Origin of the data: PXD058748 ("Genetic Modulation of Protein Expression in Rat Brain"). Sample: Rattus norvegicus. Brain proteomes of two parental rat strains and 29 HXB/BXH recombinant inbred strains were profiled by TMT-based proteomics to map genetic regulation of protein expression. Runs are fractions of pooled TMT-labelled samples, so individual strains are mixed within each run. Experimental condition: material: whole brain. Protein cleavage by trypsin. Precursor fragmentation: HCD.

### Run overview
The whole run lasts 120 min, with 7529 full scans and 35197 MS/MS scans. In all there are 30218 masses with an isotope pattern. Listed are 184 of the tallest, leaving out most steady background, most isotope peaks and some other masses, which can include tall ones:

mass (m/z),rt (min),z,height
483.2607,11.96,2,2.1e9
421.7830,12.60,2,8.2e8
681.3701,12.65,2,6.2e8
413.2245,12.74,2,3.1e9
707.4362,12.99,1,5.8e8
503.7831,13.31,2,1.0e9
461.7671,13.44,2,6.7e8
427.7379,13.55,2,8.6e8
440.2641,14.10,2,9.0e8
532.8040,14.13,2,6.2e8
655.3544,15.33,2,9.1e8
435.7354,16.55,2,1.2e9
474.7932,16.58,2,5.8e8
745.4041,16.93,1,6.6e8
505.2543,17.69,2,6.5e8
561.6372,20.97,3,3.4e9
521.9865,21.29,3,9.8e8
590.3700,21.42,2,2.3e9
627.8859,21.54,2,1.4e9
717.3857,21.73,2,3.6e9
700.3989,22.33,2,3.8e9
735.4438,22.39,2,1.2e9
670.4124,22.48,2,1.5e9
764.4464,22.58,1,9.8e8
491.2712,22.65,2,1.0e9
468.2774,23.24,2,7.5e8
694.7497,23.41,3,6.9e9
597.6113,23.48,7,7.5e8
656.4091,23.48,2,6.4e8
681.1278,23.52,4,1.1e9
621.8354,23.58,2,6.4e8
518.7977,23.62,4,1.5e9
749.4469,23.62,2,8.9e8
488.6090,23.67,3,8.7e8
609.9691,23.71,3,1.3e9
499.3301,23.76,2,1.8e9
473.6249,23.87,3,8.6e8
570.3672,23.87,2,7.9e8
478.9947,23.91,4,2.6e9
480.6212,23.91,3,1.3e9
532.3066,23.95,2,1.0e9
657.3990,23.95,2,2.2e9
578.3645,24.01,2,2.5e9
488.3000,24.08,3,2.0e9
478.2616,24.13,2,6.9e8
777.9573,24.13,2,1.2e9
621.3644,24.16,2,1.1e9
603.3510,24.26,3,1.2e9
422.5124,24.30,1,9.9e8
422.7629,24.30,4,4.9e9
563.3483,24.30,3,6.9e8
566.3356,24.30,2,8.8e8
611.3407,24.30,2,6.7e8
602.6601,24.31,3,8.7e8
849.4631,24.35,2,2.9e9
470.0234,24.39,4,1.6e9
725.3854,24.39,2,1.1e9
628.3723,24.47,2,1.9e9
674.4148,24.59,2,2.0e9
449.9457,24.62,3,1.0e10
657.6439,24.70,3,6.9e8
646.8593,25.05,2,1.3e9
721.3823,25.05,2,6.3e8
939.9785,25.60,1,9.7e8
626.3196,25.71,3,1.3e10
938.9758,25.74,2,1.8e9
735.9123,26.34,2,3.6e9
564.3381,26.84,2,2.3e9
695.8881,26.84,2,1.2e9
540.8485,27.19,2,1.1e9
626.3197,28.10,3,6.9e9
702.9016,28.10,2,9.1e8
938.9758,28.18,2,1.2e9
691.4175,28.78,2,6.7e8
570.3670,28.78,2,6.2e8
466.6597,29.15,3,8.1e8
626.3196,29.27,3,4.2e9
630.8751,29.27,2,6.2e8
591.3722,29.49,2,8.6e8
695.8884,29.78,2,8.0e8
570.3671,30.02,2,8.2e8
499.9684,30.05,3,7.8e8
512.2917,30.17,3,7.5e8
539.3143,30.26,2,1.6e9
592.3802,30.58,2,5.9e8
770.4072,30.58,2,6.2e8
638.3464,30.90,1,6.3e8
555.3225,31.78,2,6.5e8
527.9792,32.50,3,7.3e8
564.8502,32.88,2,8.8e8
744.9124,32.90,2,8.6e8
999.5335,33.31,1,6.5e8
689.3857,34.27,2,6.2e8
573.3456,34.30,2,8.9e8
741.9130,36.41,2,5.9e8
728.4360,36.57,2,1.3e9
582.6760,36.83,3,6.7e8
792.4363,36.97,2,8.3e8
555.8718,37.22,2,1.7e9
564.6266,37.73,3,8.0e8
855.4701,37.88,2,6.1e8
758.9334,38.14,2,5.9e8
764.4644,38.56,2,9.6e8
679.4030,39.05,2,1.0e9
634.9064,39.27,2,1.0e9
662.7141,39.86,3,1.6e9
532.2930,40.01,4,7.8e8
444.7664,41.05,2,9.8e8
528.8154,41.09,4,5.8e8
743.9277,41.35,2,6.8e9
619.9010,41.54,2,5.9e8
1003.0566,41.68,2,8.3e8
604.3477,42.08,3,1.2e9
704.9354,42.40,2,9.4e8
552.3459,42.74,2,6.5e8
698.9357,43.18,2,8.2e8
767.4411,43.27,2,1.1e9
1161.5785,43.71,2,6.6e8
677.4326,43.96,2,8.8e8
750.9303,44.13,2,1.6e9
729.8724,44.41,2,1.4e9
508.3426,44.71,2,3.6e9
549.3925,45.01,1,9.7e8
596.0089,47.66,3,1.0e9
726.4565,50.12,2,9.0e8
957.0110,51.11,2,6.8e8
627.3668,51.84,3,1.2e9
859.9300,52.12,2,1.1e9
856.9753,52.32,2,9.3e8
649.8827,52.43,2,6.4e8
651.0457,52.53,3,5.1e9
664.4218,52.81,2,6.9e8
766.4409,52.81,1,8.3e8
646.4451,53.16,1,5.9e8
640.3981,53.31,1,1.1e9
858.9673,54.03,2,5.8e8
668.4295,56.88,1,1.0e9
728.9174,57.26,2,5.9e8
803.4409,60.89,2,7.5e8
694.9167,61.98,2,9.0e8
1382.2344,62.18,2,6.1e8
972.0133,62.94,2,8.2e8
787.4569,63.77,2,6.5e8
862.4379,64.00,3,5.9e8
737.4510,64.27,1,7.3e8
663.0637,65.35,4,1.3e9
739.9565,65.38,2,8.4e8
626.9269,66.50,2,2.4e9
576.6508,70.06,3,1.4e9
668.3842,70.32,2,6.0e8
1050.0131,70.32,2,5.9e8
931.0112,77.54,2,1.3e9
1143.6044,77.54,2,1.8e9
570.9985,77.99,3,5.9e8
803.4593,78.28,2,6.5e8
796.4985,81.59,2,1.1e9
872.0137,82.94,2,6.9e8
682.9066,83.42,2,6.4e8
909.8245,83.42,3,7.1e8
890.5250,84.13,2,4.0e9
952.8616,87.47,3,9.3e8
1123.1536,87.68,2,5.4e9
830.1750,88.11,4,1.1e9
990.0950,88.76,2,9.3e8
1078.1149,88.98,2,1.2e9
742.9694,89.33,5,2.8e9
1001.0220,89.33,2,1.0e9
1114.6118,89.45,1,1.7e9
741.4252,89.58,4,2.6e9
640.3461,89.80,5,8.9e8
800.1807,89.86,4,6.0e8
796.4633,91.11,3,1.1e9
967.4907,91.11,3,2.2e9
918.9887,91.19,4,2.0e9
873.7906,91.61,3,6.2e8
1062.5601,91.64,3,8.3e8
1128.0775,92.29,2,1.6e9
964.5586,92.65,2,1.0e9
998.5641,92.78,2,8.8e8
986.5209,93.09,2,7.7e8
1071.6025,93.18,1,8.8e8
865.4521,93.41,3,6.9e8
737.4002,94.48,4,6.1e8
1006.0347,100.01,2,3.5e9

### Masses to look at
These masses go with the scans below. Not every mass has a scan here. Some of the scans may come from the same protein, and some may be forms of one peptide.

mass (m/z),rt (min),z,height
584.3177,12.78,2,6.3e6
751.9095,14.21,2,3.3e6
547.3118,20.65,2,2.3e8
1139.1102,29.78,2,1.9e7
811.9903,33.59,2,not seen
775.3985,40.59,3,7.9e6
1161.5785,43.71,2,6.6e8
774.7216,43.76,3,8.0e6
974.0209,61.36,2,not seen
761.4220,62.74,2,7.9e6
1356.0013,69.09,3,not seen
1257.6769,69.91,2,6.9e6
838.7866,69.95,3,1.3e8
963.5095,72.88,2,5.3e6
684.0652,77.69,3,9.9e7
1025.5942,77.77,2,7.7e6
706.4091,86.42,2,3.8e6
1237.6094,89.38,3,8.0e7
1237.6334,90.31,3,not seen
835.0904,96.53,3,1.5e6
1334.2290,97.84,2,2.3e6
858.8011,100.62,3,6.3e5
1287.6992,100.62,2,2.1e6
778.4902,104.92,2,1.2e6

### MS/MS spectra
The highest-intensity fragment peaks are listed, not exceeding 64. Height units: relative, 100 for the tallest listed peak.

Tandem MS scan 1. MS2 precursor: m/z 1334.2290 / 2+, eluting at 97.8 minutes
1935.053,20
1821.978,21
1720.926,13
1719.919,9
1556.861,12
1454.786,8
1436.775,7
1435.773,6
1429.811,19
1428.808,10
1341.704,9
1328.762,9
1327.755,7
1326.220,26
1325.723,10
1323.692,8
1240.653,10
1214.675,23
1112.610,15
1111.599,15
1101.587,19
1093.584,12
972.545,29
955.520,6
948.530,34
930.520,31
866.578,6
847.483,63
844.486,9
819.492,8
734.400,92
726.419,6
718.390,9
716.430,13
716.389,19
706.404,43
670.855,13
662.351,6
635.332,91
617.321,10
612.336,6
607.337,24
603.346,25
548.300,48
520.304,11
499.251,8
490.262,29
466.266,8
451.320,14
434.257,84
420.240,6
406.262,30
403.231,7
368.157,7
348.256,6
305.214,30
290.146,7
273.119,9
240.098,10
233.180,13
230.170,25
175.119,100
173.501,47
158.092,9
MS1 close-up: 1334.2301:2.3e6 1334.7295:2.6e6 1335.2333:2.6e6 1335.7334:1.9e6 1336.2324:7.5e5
Annotated peaks: 158.092 (y1-NH3) | 175.119 (y1) | 273.119 (y2-NH3) | 290.146 (y2) | 305.214 (cleaved tag) | 403.231 (y3) | 406.262 (a1) | 434.257 (b1) | 490.262 (y4) | 499.251 (int. LEQQ) | 520.304 (a2) | 548.300 (b2) | 603.346 (y5) | 607.337 (a3) | 617.321 (b3-H2O) | 635.332 (b3) | 706.404 (a4) | 716.389 (b4-H2O) | 716.430 (y6) | 734.400 (b4) | 819.492 (a5) | 844.486 (y7) | 847.483 (b5) | 930.520 (b6-H2O) | 948.530 (b6) | 955.520 (y8-NH3) | 972.545 (y8) | 1093.584 (b7-H2O) | 1101.587 (y9) | 1111.599 (b7) | 1112.610 (b7+i) | 1214.675 (y10) | 1325.723 (p-NH3²⁺) | 1326.220 (p-NH3²⁺+i) | 1327.755 (y11) | 1328.762 (y11+i) | 1428.808 (y12) | 1435.773 (b10-H2O) | 1436.775 (b10-H2O+i) | 1556.861 (y13) | 1719.919 (y14) | 1720.926 (y14+i)
Peptide matches: {"(+304.21)-ENSVLTYQTILEQQILSIDR": "confident, 99%"}
Source protein: Protein phosphatase 1L (Ppm1l, A6J5N2)

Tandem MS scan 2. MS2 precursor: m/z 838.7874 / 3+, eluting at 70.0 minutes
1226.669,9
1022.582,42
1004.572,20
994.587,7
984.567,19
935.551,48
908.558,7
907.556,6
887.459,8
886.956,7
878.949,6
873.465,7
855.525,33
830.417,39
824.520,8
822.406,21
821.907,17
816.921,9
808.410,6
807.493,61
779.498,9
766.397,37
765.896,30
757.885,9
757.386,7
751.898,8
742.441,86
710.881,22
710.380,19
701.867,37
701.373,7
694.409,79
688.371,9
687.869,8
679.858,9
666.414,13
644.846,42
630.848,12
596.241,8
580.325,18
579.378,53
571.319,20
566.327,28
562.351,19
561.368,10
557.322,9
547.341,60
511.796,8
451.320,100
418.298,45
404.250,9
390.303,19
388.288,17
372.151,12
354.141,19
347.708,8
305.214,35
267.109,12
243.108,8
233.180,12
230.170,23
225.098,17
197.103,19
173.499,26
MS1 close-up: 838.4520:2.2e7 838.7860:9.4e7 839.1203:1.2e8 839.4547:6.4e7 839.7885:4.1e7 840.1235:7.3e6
Annotated peaks: 197.103 (int. SH-CO) | 225.098 (int. SH) | 243.108 (int. NQ) | 267.109 (int. HE) | 305.214 (cleaved tag) | 354.141 (int. SHE) | 372.151 (int. ENQ) | 390.303 (a1) | 418.298 (b1) | 451.320 (y1) | 547.341 (b2) | 561.368 (y2-H2O) | 562.351 (y2-NH3) | 571.319 (b7-H2O²⁺) | 579.378 (y2) | 580.325 (b7²⁺) | 644.846 (b8²⁺) | 666.414 (a3) | 694.409 (b3) | 701.867 (b9²⁺) | 742.441 (y3) | 757.386 (b10-NH3²⁺) | 757.885 (b10-NH3²⁺+i) | 765.896 (b10²⁺) | 766.397 (b10²⁺+i) | 779.498 (a4) | 807.493 (b4) | 821.907 (b11-NH3²⁺) | 822.406 (b11-NH3²⁺+i) | 830.417 (b11²⁺) | 855.525 (y4) | 886.956 (b12²⁺) | 887.459 (b12²⁺+i) | 907.556 (a5) | 908.558 (a5+i) | 935.551 (b5) | 984.567 (y5) | 994.587 (a6) | 1004.572 (b6-H2O) | 1022.582 (b6) | 1226.669 (y7)
Peptide matches: {"(+304.21)-IEFLQSHENQEIYQK(+304.21)": "confident, 99%"}
Source protein: Importin subunit alpha (Kpna6, Q3KR98) (or a close relative)

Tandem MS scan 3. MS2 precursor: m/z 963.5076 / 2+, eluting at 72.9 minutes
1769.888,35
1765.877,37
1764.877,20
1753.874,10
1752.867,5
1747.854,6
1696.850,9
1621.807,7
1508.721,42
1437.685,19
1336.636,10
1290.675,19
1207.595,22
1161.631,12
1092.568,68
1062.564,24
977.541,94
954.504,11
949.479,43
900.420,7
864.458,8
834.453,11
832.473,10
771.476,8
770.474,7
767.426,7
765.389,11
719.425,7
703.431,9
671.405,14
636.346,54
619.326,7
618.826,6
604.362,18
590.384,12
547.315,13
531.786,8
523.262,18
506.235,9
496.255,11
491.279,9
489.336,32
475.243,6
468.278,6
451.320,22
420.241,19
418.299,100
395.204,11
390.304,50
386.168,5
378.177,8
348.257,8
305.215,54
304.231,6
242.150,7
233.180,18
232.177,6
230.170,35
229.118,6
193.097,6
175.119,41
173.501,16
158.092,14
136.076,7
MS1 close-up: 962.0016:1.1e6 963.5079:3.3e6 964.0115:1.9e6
Annotated peaks: 136.076 (Imm-Y) | 158.092 (y1-NH3) | 175.119 (y1) | 229.118 (int. DL) | 242.150 (int. IQ) | 305.215 (cleaved tag) | 378.177 (y3-NH3) | 390.304 (a1) | 395.204 (y3) | 418.299 (b1) | 489.336 (b2) | 506.235 (y4-NH3) | 523.262 (y4) | 590.384 (b3) | 619.326 (y5-NH3) | 636.346 (y5) | 719.425 (b4) | 765.389 (y6) | 834.453 (b5) | 864.458 (y7) | 949.479 (b6) | 954.504 (p-H2O²⁺) | 977.541 (y8) | 1062.564 (b7) | 1092.568 (y9) | 1161.631 (b8) | 1207.595 (y10) | 1290.675 (b9) | 1336.636 (y11) | 1437.685 (y12) | 1508.721 (y13)
Peptide matches: {"(+304.21)-IATEDDLVEIQGYR": "confident, 99%"}
Source protein: Mitofusin-1 (Mfn1, Q8R4Z9)

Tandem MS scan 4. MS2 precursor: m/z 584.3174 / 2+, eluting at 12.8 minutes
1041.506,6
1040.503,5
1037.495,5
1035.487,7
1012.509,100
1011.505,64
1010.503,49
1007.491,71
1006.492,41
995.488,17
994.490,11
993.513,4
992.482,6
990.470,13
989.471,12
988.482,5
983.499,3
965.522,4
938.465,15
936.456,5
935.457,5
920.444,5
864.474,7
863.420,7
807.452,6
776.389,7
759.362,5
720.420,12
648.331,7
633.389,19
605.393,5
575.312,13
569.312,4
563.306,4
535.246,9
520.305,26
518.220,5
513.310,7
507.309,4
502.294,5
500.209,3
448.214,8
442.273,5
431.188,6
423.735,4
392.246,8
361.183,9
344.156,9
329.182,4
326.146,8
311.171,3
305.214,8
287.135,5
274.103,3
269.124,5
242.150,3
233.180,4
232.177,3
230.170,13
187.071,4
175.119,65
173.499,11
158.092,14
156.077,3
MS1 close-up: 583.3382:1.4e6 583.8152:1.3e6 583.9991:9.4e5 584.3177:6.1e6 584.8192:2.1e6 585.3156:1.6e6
Annotated peaks: 158.092 (y1-NH3) | 175.119 (y1) | 274.103 (int. SGE) | 287.135 (y2-NH3) | 305.214 (cleaved tag) | 311.171 (int. QLS-H2O) | 329.182 (int. QLS) | 344.156 (y3-NH3) | 361.183 (y3) | 392.246 (b1) | 431.188 (y4-NH3) | 448.214 (y4) | 502.294 (b2-H2O) | 518.220 (y5-NH3) | 520.305 (b2) | 535.246 (y5) | 575.312 (p-H2O²⁺) | 605.393 (a3) | 633.389 (b3) | 648.331 (y6) | 720.420 (b4) | 759.362 (y7-NH3) | 776.389 (y7) | 807.452 (b5) | 864.474 (b6) | 965.522 (a7) | 993.513 (b7)
Peptide matches: {"(+304.21)-SQLSSGER": "confident, 99%"}
Source protein: Mapk-regulated corepressor-interacting protein 1 (Mcrip1, B0BN72)

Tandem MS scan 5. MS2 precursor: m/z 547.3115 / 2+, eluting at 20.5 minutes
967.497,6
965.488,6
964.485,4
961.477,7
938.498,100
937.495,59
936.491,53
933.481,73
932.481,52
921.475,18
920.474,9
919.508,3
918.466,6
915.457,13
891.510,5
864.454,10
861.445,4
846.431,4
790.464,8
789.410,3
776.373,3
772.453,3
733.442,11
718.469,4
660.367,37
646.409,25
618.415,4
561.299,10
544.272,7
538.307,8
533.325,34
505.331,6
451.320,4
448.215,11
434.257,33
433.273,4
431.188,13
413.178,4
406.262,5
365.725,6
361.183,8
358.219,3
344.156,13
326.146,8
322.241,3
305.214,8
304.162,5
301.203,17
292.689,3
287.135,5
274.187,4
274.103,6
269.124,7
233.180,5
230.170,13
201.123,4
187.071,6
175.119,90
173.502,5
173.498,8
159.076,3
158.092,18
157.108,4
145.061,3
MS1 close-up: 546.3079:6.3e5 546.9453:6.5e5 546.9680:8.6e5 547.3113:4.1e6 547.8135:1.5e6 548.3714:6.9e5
Annotated peaks: 157.108 (y1-H2O) | 158.092 (y1-NH3) | 175.119 (y1) | 287.135 (y2-NH3) | 304.162 (y2) | 305.214 (cleaved tag) | 344.156 (y3-NH3) | 361.183 (y3) | 406.262 (a1) | 434.257 (b1) | 505.331 (a2) | 533.325 (b2) | 538.307 (p-H2O²⁺) | 544.272 (y5-NH3) | 561.299 (y5) | 660.367 (y6) | 733.442 (b4) | 772.453 (b5-H2O) | 790.464 (b5) | 891.510 (a6) | 919.508 (b6)
Peptide matches: {"(+304.21)-EVVTGER": "tentative, 55%"}
Source protein: RCG63222 (rCG_63222, A6IZM1), if the peptide is right

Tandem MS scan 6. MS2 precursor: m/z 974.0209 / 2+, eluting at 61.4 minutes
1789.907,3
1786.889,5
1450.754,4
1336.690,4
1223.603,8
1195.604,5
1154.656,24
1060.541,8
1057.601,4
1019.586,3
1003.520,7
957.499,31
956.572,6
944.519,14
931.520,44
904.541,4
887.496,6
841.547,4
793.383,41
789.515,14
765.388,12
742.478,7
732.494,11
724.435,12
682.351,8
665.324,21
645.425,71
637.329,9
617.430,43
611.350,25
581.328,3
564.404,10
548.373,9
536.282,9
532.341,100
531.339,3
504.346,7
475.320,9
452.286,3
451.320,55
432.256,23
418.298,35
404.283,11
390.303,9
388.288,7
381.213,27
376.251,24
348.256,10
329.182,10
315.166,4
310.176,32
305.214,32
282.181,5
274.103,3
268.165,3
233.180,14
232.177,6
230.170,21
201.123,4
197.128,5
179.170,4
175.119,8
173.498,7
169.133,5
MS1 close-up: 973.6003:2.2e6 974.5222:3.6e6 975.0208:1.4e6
Annotated peaks: 268.165 (int. PLG) | 305.214 (cleaved tag) | 348.256 (a1) | 376.251 (b1) | 451.320 (y1) | 536.282 (b2) | 611.350 (y2) | 637.329 (a3) | 665.324 (b3) | 724.435 (y3) | 765.388 (a4) | 793.383 (b4) | 887.496 (y4) | 944.519 (y5) | 1003.520 (b6) | 1057.601 (y6) | 1060.541 (b7) | 1154.656 (y7) | 1195.604 (a8) | 1223.603 (b8) | 1336.690 (b9)
Peptide matches: {"(+304.21)-AC(+57.02)EQPLGYIC(+57.02)K(+304.21)": "confident, 99%"}
Source protein: Macrophage mannose receptor 1 (Mrc1, D3ZD31)

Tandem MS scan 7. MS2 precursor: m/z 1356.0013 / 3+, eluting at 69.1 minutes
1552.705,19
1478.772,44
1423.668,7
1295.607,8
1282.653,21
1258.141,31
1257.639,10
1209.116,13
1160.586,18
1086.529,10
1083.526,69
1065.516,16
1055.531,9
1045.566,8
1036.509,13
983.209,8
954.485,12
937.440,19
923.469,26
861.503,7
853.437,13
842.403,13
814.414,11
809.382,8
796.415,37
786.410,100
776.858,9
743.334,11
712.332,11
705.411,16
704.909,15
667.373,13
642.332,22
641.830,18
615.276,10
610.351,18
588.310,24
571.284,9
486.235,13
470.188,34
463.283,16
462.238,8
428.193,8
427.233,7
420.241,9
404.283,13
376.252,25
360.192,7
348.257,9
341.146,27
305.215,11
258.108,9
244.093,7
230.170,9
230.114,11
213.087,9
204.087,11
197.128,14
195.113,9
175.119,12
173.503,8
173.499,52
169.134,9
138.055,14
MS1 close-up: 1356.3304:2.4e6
Annotated peaks: 169.134 (int. VP-CO) | 175.119 (y1) | 195.113 (int. PP) | 197.128 (int. VP) | 213.087 (int. PD) | 230.114 (int. QT) | 244.093 (int. DQ) | 258.108 (int. QE) | 305.215 (cleaved tag) | 341.146 (int. PDQ) | 348.257 (a1) | 360.192 (int. PVY) | 376.252 (b1) | 462.238 (y8²⁺) | 463.283 (b2) | 470.188 (int. EPDQ) | 486.235 (int. PPYQ) | 571.284 (y5-NH3) | 588.310 (y5) | 610.351 (b3) | 615.276 (int. PPYQE) | 641.830 (y11²⁺) | 642.332 (y11²⁺+i) | 667.373 (b4) | 712.332 (int. PPPYQE) | 743.334 (int. PPYQEQ) | 786.410 (y7) | 796.415 (b5) | 853.437 (b6) | 923.469 (y8) | 954.485 (b7) | 1055.531 (a8) | 1065.516 (b8-H2O) | 1083.526 (b8) | 1086.529 (y9) | 1160.586 (y20²⁺) | 1209.116 (y21²⁺) | 1257.639 (y22²⁺) | 1282.653 (y11) | 1295.607 (b10) | 1423.668 (b11) | 1478.772 (y13) | 1552.705 (b12)
Peptide matches: {"(+304.21)-ASFGEGTEPDQEPPPPYQEQVPVPVYHPTPSQTR": "confident, 99%"}
Source protein: RING finger protein 11 (Rnf11, A6JYZ1)

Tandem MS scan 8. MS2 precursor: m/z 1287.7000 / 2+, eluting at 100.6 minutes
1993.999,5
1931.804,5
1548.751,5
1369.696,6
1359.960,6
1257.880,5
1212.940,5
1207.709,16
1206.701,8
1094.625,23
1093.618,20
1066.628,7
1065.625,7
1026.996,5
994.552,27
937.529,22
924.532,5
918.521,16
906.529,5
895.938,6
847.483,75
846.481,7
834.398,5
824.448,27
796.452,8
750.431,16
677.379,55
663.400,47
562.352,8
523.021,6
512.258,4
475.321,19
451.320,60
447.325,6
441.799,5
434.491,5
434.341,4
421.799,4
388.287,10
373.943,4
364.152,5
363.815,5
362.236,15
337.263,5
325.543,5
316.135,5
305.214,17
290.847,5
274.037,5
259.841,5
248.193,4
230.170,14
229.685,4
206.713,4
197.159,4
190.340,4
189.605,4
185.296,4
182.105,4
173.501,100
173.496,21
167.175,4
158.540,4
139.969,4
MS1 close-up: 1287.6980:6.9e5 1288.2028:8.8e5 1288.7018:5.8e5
Annotated peaks: 305.214 (cleaved tag) | 362.236 (b1) | 364.152 (int. DTF) | 447.325 (a2) | 451.320 (y1) | 475.321 (b2) | 562.352 (b3) | 663.400 (y3) | 677.379 (b4) | 750.431 (y4) | 796.452 (a5) | 824.448 (b5) | 847.483 (y5) | 918.521 (y6) | 937.529 (b6) | 994.552 (b7) | 1065.625 (a8) | 1066.628 (a8+i) | 1093.618 (b8) | 1094.625 (b8+i) | 1206.701 (b9)
Peptide matches: {"(+304.21)-GLSDFLGVISDTFAPSPDK(+304.21)": "confident, 99%"}
Source protein: BSD domain containing 1 (Bsdc1, A0A8I6AS17)

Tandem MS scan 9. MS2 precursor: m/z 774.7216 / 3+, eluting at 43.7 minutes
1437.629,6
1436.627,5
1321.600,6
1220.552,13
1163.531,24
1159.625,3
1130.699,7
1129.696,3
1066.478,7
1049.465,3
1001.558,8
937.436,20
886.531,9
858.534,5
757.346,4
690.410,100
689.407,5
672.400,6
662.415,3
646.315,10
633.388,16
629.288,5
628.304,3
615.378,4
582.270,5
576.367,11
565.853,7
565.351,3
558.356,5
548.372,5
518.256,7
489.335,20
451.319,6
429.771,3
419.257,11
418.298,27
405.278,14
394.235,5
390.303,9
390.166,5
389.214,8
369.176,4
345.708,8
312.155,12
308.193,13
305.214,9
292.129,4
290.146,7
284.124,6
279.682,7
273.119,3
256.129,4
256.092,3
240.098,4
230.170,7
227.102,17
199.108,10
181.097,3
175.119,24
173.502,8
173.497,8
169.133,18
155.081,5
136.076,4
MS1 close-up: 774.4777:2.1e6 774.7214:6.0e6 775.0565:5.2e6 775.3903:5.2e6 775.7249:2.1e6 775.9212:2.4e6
Annotated peaks: 136.076 (Imm-Y) | 155.081 (int. GP) | 175.119 (y1) | 199.108 (int. PE-CO) | 227.102 (int. PE) | 256.129 (int. TGP) | 273.119 (y2-NH3) | 284.124 (int. GPE) | 290.146 (y2) | 292.129 (int. YQ) | 305.214 (cleaved tag) | 312.155 (int. PVD) | 369.176 (int. GPVD) | 389.214 (y3) | 390.166 (int. PEY) | 390.303 (a1) | 418.298 (b1) | 489.335 (b2) | 518.256 (y4) | 548.372 (a3) | 558.356 (b3-H2O) | 576.367 (b3) | 582.270 (y9²⁺) | 615.378 (b4-H2O) | 628.304 (y5-H2O) | 629.288 (y5-NH3) | 633.388 (b4) | 646.315 (y5) | 662.415 (a5) | 672.400 (b5-H2O) | 690.410 (b5) | 757.346 (y6-NH3) | 858.534 (a7) | 886.531 (b7) | 937.436 (y7) | 1001.558 (b8) | 1066.478 (y8) | 1159.625 (b10) | 1163.531 (y9) | 1220.552 (y10) | 1321.600 (y11) | 1436.627 (y12) | 1437.629 (y12+i)
Peptide matches: {"(+304.21)-LASGGPVDTGPEYQQEVDR": "confident, 99%"}
Source protein: ATP synthase peripheral stalk subunit F6, mitochondrial (Atp5pf, P21571)

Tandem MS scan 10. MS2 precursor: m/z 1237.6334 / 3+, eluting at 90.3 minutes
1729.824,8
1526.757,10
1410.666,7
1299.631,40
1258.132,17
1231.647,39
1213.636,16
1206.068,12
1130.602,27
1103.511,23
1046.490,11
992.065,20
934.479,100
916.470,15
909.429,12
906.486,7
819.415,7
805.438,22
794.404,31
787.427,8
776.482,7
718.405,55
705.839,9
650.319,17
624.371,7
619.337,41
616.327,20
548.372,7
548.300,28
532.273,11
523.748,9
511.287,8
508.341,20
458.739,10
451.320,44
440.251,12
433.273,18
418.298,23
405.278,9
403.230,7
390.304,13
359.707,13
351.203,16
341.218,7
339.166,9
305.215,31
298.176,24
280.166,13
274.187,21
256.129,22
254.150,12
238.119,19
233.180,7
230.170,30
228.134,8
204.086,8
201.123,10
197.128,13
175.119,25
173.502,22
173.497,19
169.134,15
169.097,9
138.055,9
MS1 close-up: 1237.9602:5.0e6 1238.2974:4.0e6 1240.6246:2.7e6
Annotated peaks: 169.097 (int. PA) | 169.134 (int. PV-CO) | 175.119 (y1) | 197.128 (int. PV) | 201.123 (int. VT) | 228.134 (int. VQ) | 238.119 (int. PAS-H2O) | 254.150 (int. PVG) | 256.129 (int. PAS) | 274.187 (y2) | 280.166 (int. PVT-H2O) | 298.176 (int. PVT) | 305.215 (cleaved tag) | 403.230 (y3) | 405.278 (a1) | 433.273 (b1) | 440.251 (int. PASLA) | 511.287 (int. PASLAA) | 523.748 (y8²⁺) | 532.273 (y4) | 548.300 (b2) | 619.337 (b3) | 650.319 (y11²⁺) | 705.839 (y12-NH3²⁺) | 718.405 (b4) | 787.427 (b5-H2O) | 794.404 (y6) | 805.438 (b5) | 906.486 (a6) | 909.429 (y7) | 916.470 (b6-H2O) | 934.479 (b6) | 1046.490 (y8) | 1103.511 (y9) | 1130.602 (b8) | 1213.636 (b9-H2O) | 1231.647 (b9) | 1299.631 (y11) | 1410.666 (y12-NH3) | 1526.757 (y13)
Peptide matches: {"(+304.21)-QDAVSEPVTPASLAALQSDVQPVGHDYVEEVR": "confident, 99%"}
Source protein: Zinc finger RNA-binding protein (Zfr, Q562A2)

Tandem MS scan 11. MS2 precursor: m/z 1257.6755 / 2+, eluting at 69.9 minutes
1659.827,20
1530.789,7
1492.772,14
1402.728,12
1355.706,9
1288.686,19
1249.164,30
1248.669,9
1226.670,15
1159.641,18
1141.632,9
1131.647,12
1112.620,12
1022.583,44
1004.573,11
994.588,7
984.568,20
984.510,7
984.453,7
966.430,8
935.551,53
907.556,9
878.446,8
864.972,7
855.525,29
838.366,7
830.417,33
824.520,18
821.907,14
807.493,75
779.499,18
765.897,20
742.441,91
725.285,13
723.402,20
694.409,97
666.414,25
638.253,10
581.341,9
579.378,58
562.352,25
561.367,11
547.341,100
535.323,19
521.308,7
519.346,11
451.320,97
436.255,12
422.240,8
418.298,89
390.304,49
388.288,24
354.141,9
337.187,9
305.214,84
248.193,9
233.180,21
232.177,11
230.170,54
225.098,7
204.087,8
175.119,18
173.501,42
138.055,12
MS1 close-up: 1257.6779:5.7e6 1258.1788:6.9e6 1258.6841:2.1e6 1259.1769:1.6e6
The same neutral mass as scan 2, in a different charge state and at about the same time. Recurring here: scan 2's b10²⁺, b11²⁺, y1, y2, y3, y4, y5 and y7.
Annotated peaks: 225.098 (int. SH) | 305.214 (cleaved tag) | 354.141 (int. SHE) | 390.304 (a1) | 418.298 (b1) | 451.320 (y1) | 519.346 (a2) | 547.341 (b2) | 561.367 (y2-H2O) | 562.352 (y2-NH3) | 579.378 (y2) | 666.414 (a3) | 694.409 (b3) | 742.441 (y3) | 765.897 (b10²⁺) | 779.499 (a4) | 807.493 (b4) | 821.907 (b11-NH3²⁺) | 830.417 (b11²⁺) | 855.525 (y4) | 878.446 (b12-NH3²⁺) | 907.556 (a5) | 935.551 (b5) | 984.510 (y13²⁺) | 984.568 (y5) | 994.588 (a6) | 1004.573 (b6-H2O) | 1022.583 (b6) | 1112.620 (y6) | 1131.647 (a7) | 1141.632 (b7-H2O) | 1159.641 (b7) | 1226.670 (y7) | 1248.669 (p-H2O²⁺) | 1249.164 (p-NH3²⁺) | 1288.686 (b8) | 1355.706 (y8) | 1402.728 (b9) | 1492.772 (y9) | 1530.789 (b10) | 1659.827 (b11)
Peptide matches: {"(+304.21)-IEFLQSHENQEIYQK(+304.21)": "confident, 99%"}
Source protein: Importin subunit alpha (Kpna6, Q3KR98) (or a close relative)

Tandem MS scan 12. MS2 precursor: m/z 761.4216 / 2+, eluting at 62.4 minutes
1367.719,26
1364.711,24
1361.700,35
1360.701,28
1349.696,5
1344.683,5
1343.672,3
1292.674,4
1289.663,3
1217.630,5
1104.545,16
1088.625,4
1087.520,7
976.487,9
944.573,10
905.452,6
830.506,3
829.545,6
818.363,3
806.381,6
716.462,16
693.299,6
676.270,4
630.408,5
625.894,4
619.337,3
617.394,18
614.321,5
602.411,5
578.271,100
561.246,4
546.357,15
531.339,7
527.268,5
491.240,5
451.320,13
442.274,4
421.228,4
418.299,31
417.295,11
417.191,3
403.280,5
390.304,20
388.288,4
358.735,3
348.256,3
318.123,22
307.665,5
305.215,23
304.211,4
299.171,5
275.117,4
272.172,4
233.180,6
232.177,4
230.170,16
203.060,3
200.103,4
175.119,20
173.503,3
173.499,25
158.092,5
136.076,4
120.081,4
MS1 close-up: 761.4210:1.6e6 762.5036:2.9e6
Annotated peaks: 158.092 (y1-NH3) | 175.119 (y1) | 200.103 (int. QA) | 299.171 (int. QAV) | 305.215 (cleaved tag) | 318.123 (y2-NH3) | 390.304 (a1) | 417.191 (y3-NH3) | 418.299 (b1) | 491.240 (y4) | 546.357 (b2) | 561.246 (y5-NH3) | 578.271 (y5) | 617.394 (b3) | 676.270 (y6-NH3) | 693.299 (y6) | 716.462 (b4) | 806.381 (y7) | 829.545 (b5) | 905.452 (y8) | 944.573 (b6) | 976.487 (y9) | 1087.520 (y10-NH3) | 1088.625 (b8) | 1104.545 (y10)
Peptide matches: {"(+304.21)-IQAVIDSGVC(+57.02)R": "confident, 99%"}
Source protein: Importin subunit alpha (Kpna6, Q3KR98)

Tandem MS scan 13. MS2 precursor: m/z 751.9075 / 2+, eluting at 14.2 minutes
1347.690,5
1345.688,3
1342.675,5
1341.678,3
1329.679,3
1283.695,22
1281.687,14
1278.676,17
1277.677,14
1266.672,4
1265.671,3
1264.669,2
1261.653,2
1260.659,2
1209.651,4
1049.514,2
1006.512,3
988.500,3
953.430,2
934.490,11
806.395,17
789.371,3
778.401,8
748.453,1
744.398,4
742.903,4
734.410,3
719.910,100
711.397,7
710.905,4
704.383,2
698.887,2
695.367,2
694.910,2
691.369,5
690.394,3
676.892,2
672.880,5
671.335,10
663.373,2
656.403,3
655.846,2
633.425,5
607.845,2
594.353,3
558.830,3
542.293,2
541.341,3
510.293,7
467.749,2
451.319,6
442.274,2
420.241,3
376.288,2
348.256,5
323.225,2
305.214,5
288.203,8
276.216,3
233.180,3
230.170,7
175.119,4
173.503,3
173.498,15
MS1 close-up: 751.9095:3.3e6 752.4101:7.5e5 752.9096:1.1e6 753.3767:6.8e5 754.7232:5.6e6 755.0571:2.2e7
Annotated peaks: 305.214 (cleaved tag) | 420.241 (b1) | 451.319 (y1) | 510.293 (y6-CH4SO²⁺) | 542.293 (y6²⁺) | 633.425 (y3-CH4SO) | 663.373 (a3) | 691.369 (b3) | 719.910 (p-CH4SO²⁺) | 742.903 (p-H2O²⁺) | 748.453 (y4-CH4SO) | 778.401 (a4) | 789.371 (b4-NH3) | 806.395 (b4) | 953.430 (b5) | 988.500 (b6-CH4SO)
Peptide matches: {"(+304.21)-DRDDM(+15.99)VK(+304.21)": "fairly confident, 90%"}
Source protein: Plasma membrane calcium-transporting ATPase 3 (Atp2b3, Q64568)

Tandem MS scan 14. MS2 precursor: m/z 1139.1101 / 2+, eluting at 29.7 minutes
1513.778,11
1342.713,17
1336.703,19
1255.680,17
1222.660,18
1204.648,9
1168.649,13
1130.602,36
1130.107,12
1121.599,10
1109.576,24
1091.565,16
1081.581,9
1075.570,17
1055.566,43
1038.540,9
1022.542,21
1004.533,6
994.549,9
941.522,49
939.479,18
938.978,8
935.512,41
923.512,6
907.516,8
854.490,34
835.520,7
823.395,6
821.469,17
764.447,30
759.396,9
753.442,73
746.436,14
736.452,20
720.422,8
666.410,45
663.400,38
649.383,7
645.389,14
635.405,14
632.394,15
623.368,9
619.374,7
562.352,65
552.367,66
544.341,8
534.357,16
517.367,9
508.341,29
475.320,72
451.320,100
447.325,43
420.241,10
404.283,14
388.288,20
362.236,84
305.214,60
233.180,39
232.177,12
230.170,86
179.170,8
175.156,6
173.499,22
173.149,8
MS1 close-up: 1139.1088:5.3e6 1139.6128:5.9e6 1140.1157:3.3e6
Annotated peaks: 305.214 (cleaved tag) | 362.236 (b1) | 447.325 (a2) | 451.320 (y1) | 475.320 (b2) | 534.357 (a3) | 544.341 (b3-H2O) | 552.367 (y2) | 562.352 (b3) | 635.405 (a4) | 645.389 (b4-H2O) | 649.383 (y3-NH3) | 663.400 (b4) | 666.410 (y3) | 736.452 (a5) | 746.436 (b5-H2O) | 753.442 (y4) | 764.447 (b5) | 821.469 (b6) | 854.490 (y5) | 907.516 (a7) | 923.512 (y6-H2O) | 935.512 (b7) | 941.522 (y6) | 994.549 (a8) | 1004.533 (b8-H2O) | 1022.542 (b8) | 1038.540 (y7-NH3) | 1055.566 (y7) | 1081.581 (a9) | 1091.565 (b9-H2O) | 1109.576 (b9) | 1130.107 (p-H2O²⁺) | 1130.602 (p-NH3²⁺) | 1168.649 (y8) | 1204.648 (b10-H2O) | 1222.660 (b10) | 1255.680 (y9) | 1336.703 (b11) | 1342.713 (y10) | 1513.778 (y12)
Peptide matches: {"(+304.21)-GLSTTGNSSLNSTSNTK(+304.21)": "confident, 99%"}
Source protein: Zinc finger RNA-binding protein (Zfr, Q562A2)

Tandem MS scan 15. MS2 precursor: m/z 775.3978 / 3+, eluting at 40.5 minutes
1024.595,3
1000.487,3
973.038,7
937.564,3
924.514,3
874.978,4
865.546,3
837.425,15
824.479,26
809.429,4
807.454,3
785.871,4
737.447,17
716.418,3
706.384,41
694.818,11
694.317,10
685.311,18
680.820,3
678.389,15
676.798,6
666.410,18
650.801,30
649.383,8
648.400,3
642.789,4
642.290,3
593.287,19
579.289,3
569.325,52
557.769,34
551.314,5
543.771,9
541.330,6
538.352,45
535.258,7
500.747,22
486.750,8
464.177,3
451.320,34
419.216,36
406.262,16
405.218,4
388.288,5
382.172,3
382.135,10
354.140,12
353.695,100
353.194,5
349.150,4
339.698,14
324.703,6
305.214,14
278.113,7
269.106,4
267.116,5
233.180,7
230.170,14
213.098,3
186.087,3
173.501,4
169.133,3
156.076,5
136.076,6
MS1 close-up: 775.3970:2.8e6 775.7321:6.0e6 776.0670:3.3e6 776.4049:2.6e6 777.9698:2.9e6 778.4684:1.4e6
Annotated peaks: 136.076 (Imm-Y) | 186.087 (int. NA) | 269.106 (int. HM) | 278.113 (int. YN) | 305.214 (cleaved tag) | 324.703 (y3-H2O²⁺) | 349.150 (int. YNA) | 353.695 (b3²⁺) | 406.262 (b1) | 419.216 (b4²⁺) | 451.320 (y1) | 464.177 (int. YNAD) | 500.747 (b5²⁺) | 538.352 (y2) | 541.330 (a2) | 551.314 (b2-H2O) | 557.769 (b6²⁺) | 569.325 (b2) | 593.287 (b7²⁺) | 642.290 (b8-NH3²⁺) | 642.789 (b8-NH3²⁺+i) | 648.400 (y3-H2O) | 649.383 (y3-NH3) | 650.801 (b8²⁺) | 666.410 (y3) | 678.389 (a3) | 685.311 (b9-H2O²⁺) | 694.317 (b9²⁺) | 694.818 (b9²⁺+i) | 706.384 (b3) | 737.447 (y4) | 807.454 (y5-NH3) | 809.429 (a4) | 824.479 (y5) | 837.425 (b4) | 937.564 (y6) | 1000.487 (b5) | 1024.595 (y7)
Peptide matches: {"(+304.21)-TYHMYNADSISAQSK(+304.21)": "confident, 99%"}
Source protein: SLIT-ROBO Rho GTPase-activating protein 2 (Srgap2, D4A208)

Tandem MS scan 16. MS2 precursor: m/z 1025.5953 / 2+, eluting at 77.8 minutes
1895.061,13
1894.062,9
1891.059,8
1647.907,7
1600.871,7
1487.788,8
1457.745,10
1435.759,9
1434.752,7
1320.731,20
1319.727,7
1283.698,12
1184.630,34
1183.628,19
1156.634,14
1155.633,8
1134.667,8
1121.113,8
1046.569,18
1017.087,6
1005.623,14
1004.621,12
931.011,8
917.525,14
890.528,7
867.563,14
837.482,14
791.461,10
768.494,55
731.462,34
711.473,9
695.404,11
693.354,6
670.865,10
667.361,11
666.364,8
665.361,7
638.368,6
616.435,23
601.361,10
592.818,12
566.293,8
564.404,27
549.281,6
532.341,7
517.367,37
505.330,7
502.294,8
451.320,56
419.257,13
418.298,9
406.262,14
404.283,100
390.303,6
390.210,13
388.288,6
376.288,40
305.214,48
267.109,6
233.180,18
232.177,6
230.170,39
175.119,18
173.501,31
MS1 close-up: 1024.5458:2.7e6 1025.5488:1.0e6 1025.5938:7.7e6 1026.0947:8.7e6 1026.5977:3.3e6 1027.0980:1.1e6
Annotated peaks: 267.109 (int. EH) | 305.214 (cleaved tag) | 376.288 (a1) | 404.283 (b1) | 451.320 (y1) | 517.367 (b2) | 564.404 (y2) | 616.435 (b3) | 711.473 (y3) | 731.462 (b4) | 768.494 (y4) | 867.563 (y5) | 917.525 (b6) | 1004.621 (y6) | 1005.623 (y6+i) | 1017.087 (p-NH3²⁺) | 1046.569 (b7) | 1155.633 (a8) | 1183.628 (b8) | 1319.727 (y9) | 1434.752 (y10) | 1435.759 (y10+i)
Peptide matches: {"(+304.21)-VLVDGEEHVGFLK(+304.21)": "confident, 99%"}
Source protein: Endoplasmic reticulum membrane protein complex subunit 7 (Emc7, A6HP51)

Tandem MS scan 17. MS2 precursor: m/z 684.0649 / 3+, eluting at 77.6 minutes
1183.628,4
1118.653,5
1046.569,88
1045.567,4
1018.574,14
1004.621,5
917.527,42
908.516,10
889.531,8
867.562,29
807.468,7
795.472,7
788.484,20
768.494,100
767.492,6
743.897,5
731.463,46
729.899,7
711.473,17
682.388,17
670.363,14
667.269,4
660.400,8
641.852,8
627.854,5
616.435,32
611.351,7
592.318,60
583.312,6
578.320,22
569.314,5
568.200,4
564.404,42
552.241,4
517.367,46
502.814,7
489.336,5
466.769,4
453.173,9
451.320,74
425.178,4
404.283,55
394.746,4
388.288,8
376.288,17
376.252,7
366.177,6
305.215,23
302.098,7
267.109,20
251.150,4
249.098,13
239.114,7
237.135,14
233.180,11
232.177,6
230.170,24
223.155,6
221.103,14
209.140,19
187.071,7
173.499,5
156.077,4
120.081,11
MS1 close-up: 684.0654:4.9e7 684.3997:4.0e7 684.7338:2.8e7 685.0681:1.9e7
Same neutral mass as scan 16, in a different charge state and at about the same time. Shared peaks include that scan's b7, b8, y1, y2, y3, y4, y5 and y6.
Annotated peaks: 120.081 (Imm-F) | 187.071 (int. GE) | 209.140 (int. HV-CO) | 237.135 (int. HV) | 239.114 (int. EH-CO) | 249.098 (int. EH-H2O) | 267.109 (int. EH) | 302.098 (int. DGE) | 305.215 (cleaved tag) | 366.177 (int. EHV) | 376.288 (a1) | 404.283 (b1) | 451.320 (y1) | 453.173 (int. GEEH) | 502.814 (y6²⁺) | 517.367 (b2) | 564.404 (y2) | 583.312 (b8-H2O²⁺) | 592.318 (b8²⁺) | 616.435 (b3) | 641.852 (b9²⁺) | 670.363 (b10²⁺) | 711.473 (y3) | 731.463 (b4) | 743.897 (b11²⁺) | 768.494 (y4) | 788.484 (b5) | 867.562 (y5) | 889.531 (a6) | 917.527 (b6) | 1004.621 (y6) | 1018.574 (a7) | 1046.569 (b7) | 1183.628 (b8)
Peptide matches: {"(+304.21)-VLVDGEEHVGFLK(+304.21)": "confident, 99%"}
Source protein: Endoplasmic reticulum membrane protein complex subunit 7 (Emc7, A6HP51)

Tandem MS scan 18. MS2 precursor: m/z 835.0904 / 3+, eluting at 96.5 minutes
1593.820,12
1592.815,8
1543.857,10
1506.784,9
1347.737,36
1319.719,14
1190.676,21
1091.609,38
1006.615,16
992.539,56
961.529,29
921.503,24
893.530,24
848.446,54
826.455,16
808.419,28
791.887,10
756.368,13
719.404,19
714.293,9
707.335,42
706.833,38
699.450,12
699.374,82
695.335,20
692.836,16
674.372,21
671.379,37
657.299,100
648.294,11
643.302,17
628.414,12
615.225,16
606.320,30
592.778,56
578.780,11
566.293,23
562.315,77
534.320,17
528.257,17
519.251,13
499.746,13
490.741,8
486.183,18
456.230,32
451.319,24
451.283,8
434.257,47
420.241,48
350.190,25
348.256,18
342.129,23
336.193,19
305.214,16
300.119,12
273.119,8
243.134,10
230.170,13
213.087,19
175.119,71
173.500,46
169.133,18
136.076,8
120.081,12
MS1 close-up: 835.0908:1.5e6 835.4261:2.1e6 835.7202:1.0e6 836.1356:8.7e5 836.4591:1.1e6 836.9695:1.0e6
Annotated peaks: 136.076 (Imm-Y) | 175.119 (y1) | 213.087 (int. PD) | 243.134 (int. LE) | 273.119 (y2-NH3) | 300.119 (int. PDS) | 305.214 (cleaved tag) | 350.190 (b3²⁺) | 434.257 (b1) | 456.230 (b5²⁺) | 486.183 (int. PDSGE) | 490.741 (b6-H2O²⁺) | 499.746 (b6²⁺) | 519.251 (b7-H2O²⁺) | 528.257 (b7²⁺) | 534.320 (a2) | 562.315 (b2) | 566.293 (y4) | 592.778 (b8²⁺) | 615.225 (int. PDSGEE) | 648.294 (b9-H2O²⁺) | 657.299 (b9²⁺) | 671.379 (a3) | 695.335 (y5) | 699.374 (b3) | 706.833 (b10²⁺) | 707.335 (b10²⁺+i) | 756.368 (b11²⁺) | 791.887 (b12²⁺) | 808.419 (y6) | 921.503 (y7) | 992.539 (y8) | 1091.609 (y9) | 1190.676 (y10) | 1319.719 (y11) | 1592.815 (y14) | 1593.820 (y14+i)
Peptide matches: {"(+304.21)-EQHPDSGEEVVALLEYLDR": "confident, 99%"}
Source protein: Zinc finger protein 307 (Zkscan3, Q5FVP7)

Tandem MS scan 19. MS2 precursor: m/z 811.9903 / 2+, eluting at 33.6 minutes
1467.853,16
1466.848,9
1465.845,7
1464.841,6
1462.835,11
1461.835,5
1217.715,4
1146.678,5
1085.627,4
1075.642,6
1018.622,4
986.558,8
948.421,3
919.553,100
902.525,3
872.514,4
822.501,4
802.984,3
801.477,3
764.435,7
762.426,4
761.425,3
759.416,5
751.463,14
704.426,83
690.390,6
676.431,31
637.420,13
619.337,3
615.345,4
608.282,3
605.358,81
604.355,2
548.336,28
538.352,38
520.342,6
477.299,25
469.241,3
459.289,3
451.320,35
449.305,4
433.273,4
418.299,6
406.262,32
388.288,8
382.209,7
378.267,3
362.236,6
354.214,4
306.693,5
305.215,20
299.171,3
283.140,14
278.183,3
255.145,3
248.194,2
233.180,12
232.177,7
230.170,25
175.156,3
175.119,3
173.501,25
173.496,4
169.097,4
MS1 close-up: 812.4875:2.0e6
Annotated peaks: 169.097 (int. PA) | 283.140 (int. PAN) | 299.171 (int. AAGV) | 305.215 (cleaved tag) | 378.267 (a1) | 382.209 (int. VPAN) | 406.262 (b1) | 449.305 (a2) | 451.320 (y1) | 459.289 (b2-H2O) | 469.241 (int. PANVS) | 477.299 (b2) | 520.342 (a3) | 538.352 (y2) | 548.336 (b3) | 605.358 (b4) | 637.420 (y3) | 676.431 (a5) | 704.426 (b5) | 751.463 (y4) | 801.477 (b6) | 802.984 (p-H2O²⁺) | 822.501 (y5) | 872.514 (b7) | 902.525 (y6-NH3) | 919.553 (y6) | 986.558 (b8) | 1018.622 (y7) | 1075.642 (y8) | 1085.627 (b9) | 1146.678 (y9) | 1217.715 (y10)
Peptide matches: {"(+304.21)-TAAGVPANVSK(+304.21)": "confident, 99%"}
Source protein: RALBP1 associated Eps domain containing 1 (Reps1, A0ABK0LDV5)

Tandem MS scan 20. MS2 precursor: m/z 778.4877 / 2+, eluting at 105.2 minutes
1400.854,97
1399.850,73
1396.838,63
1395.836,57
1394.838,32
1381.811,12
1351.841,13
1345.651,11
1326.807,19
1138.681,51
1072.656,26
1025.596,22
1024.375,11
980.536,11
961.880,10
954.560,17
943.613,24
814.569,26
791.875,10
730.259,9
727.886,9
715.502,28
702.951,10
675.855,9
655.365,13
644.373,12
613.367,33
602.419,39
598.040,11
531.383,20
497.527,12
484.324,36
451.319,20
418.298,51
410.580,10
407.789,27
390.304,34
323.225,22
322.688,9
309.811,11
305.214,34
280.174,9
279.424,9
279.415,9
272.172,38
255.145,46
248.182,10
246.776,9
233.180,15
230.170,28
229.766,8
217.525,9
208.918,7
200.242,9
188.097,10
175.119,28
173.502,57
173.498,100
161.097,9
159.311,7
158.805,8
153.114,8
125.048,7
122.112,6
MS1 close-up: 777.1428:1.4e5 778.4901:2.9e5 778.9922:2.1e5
Annotated peaks: 175.119 (y1) | 255.145 (y2-NH3) | 272.172 (y2) | 305.214 (cleaved tag) | 390.304 (a1) | 418.298 (b1) | 484.324 (y4) | 531.383 (b2) | 602.419 (b3) | 613.367 (y5) | 715.502 (b4) | 814.569 (b5) | 943.613 (b6) | 954.560 (y8) | 1025.596 (y9) | 1072.656 (b7) | 1138.681 (y10)
Peptide matches: {"(+304.21)-LLALVEEVLPR": "confident, 99%"}
Source protein: Podocalyxin-like 2 (Podxl2, A0A8I5Y155)

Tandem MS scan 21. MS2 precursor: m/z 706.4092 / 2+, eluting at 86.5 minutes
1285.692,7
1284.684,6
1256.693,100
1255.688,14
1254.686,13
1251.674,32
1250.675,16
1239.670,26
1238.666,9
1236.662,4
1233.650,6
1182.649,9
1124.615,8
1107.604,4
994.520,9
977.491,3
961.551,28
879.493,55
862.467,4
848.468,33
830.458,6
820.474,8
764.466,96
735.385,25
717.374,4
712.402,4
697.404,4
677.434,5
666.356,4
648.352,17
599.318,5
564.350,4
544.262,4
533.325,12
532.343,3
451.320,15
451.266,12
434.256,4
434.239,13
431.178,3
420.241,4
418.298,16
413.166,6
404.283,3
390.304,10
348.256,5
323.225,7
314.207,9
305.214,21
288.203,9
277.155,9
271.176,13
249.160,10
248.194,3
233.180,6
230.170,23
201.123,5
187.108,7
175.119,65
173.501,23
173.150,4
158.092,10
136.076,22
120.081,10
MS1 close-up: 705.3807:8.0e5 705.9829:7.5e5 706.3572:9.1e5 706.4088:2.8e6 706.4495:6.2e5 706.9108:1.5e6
Annotated peaks: 136.076 (Imm-Y) | 158.092 (y1-NH3) | 175.119 (y1) | 201.123 (int. SL) | 249.160 (int. LY-CO) | 271.176 (y2-NH3) | 277.155 (int. LY) | 288.203 (y2) | 305.214 (cleaved tag) | 314.207 (int. SLL) | 390.304 (a1) | 418.298 (b1) | 431.178 (int. DDSL) | 434.239 (y3-NH3) | 451.266 (y3) | 533.325 (b2) | 564.350 (y4) | 648.352 (b3) | 677.434 (y5) | 697.404 (p-H2O²⁺) | 717.374 (b4-H2O) | 735.385 (b4) | 764.466 (y6) | 820.474 (a5) | 830.458 (b5-H2O) | 848.468 (b5) | 862.467 (y7-NH3) | 879.493 (y7) | 961.551 (b6) | 977.491 (y8-NH3) | 994.520 (y8) | 1124.615 (b7)
Peptide matches: {"(+304.21)-LDDSLLYLR": "confident, 99%"}
Source protein: Large ribosomal subunit protein bL19m (Mrpl19, A6IAH2)

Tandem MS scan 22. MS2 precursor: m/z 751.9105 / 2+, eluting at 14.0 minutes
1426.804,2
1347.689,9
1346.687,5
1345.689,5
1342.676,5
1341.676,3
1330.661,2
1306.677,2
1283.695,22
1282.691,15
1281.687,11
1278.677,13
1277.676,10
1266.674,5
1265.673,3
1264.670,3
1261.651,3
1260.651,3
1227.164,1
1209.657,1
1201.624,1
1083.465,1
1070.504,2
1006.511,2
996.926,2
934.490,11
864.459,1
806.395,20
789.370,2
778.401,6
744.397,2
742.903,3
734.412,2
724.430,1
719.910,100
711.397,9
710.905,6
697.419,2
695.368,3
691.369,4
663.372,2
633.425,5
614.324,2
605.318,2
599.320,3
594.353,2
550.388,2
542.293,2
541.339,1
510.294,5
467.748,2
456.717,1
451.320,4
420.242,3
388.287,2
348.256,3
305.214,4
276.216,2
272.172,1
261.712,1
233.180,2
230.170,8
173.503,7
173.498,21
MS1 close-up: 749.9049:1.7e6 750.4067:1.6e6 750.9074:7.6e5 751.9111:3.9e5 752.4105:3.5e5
The same precursor as scan 13 and at about the same time. Recurring here: scan 13's b1, b3, b4, y1 and y6²⁺.
Annotated peaks: 305.214 (cleaved tag) | 420.242 (b1) | 451.320 (y1) | 510.294 (y6-CH4SO²⁺) | 542.293 (y6²⁺) | 550.388 (y2) | 633.425 (y3-CH4SO) | 663.372 (a3) | 691.369 (b3) | 697.419 (y3) | 719.910 (p-CH4SO²⁺) | 742.903 (p-H2O²⁺) | 778.401 (a4) | 789.370 (b4-NH3) | 806.395 (b4)
Peptide matches: {"(+304.21)-DRDDM(+15.99)VK(+304.21)": "fairly confident, 90%"}
Source protein: Plasma membrane calcium-transporting ATPase 3 (Atp2b3, Q64568)

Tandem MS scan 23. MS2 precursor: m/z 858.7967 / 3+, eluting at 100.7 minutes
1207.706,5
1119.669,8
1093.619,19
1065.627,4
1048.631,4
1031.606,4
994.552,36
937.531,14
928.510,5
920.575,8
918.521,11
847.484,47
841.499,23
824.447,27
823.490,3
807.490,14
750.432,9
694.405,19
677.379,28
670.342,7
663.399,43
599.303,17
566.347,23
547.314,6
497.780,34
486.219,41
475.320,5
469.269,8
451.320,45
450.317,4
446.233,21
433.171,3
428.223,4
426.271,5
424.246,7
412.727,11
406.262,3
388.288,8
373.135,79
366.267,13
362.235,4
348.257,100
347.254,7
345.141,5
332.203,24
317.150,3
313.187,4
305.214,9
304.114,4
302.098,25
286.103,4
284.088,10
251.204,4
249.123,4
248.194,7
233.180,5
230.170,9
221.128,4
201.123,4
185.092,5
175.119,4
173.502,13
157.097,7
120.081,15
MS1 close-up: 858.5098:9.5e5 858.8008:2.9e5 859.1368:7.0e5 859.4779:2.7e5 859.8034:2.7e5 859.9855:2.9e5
The same neutral mass as scan 8, in a different charge state and at about the same time. The peaks in common include scan 8's b6, b7, b8, y1, y3, y4, y5 and y6.
Annotated peaks: 120.081 (Imm-F) | 286.103 (int. SDT-H2O) | 304.114 (int. SDT) | 305.214 (cleaved tag) | 332.203 (y3²⁺) | 362.235 (b1) | 424.246 (y5²⁺) | 451.320 (y1) | 475.320 (b2) | 566.347 (y2) | 663.399 (y3) | 677.379 (b4) | 750.432 (y4) | 824.447 (b5) | 847.484 (y5) | 918.521 (y6) | 937.531 (b6) | 994.552 (b7) | 1065.627 (a8) | 1093.619 (b8)
Peptide matches: {"(+304.21)-GLSDFLGVISDTFAPSPDK(+304.21)": "fairly confident, 90%"}
Source protein: BSD domain containing 1 (Bsdc1, A0A8I6AS17)

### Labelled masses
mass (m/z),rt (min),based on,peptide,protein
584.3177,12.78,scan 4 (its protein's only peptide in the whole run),(+304.21)-SQLSSGER,Mcrip1 (rests on one peptide)
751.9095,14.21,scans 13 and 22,(+304.21)-DRDDM(+15.99)VK(+304.21),Atp2b3
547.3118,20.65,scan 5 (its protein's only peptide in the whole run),(+304.21)-EVVTGER (uncertain),"RCG63222 (A6IZM1), if the peptide is right (rests on one peptide)"
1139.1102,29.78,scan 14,(+304.21)-GLSTTGNSSLNSTSNTK(+304.21),Zfr
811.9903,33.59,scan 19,(+304.21)-TAAGVPANVSK(+304.21),Reps1
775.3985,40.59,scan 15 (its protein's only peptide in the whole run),(+304.21)-TYHMYNADSISAQSK(+304.21),Srgap2 (rests on one peptide)
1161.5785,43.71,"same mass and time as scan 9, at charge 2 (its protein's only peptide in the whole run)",(+304.21)-LASGGPVDTGPEYQQEVDR,Atp5pf (rests on one peptide)
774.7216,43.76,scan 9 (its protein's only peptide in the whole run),(+304.21)-LASGGPVDTGPEYQQEVDR,Atp5pf (rests on one peptide)
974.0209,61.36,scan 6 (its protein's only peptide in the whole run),(+304.21)-AC(+57.02)EQPLGYIC(+57.02)K(+304.21),Mrc1 (rests on one peptide)
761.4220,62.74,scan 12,(+304.21)-IQAVIDSGVC(+57.02)R,Kpna6
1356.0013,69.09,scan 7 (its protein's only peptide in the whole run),(+304.21)-ASFGEGTEPDQEPPPPYQEQVPVPVYHPTPSQTR,Rnf11 (rests on one peptide)
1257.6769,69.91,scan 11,(+304.21)-IEFLQSHENQEIYQK(+304.21),Kpna6 (or a close relative)
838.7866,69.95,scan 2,(+304.21)-IEFLQSHENQEIYQK(+304.21),Kpna6 (or a close relative)
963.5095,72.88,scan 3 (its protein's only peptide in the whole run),(+304.21)-IATEDDLVEIQGYR,Mfn1 (rests on one peptide)
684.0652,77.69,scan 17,(+304.21)-VLVDGEEHVGFLK(+304.21),Emc7
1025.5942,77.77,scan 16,(+304.21)-VLVDGEEHVGFLK(+304.21),Emc7
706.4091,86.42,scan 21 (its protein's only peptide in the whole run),(+304.21)-LDDSLLYLR,Mrpl19 (rests on one peptide)
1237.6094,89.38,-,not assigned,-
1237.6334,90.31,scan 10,(+304.21)-QDAVSEPVTPASLAALQSDVQPVGHDYVEEVR,Zfr
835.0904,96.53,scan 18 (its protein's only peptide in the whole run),(+304.21)-EQHPDSGEEVVALLEYLDR,Zkscan3 (rests on one peptide)
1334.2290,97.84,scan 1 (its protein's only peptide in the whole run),(+304.21)-ENSVLTYQTILEQQILSIDR,Ppm1l (rests on one peptide)
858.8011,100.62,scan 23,(+304.21)-GLSDFLGVISDTFAPSPDK(+304.21),Bsdc1
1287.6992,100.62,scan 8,(+304.21)-GLSDFLGVISDTFAPSPDK(+304.21),Bsdc1
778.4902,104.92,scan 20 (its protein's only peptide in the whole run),(+304.21)-LLALVEEVLPR,Podxl2 (rests on one peptide)

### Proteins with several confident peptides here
- Scans 2, 11 and 12: 2 peptides of Importin subunit alpha (Kpna6, Q3KR98). These scans cover residues 292-302 and 484-498 of its 541 residues. 1 of the peptides could also come from a close relative.
- Scans 10 and 14: 2 peptides of Zinc finger RNA-binding protein (Zfr, Q562A2). These scans cover residues 466-482 and 541-572 of its 1073 residues.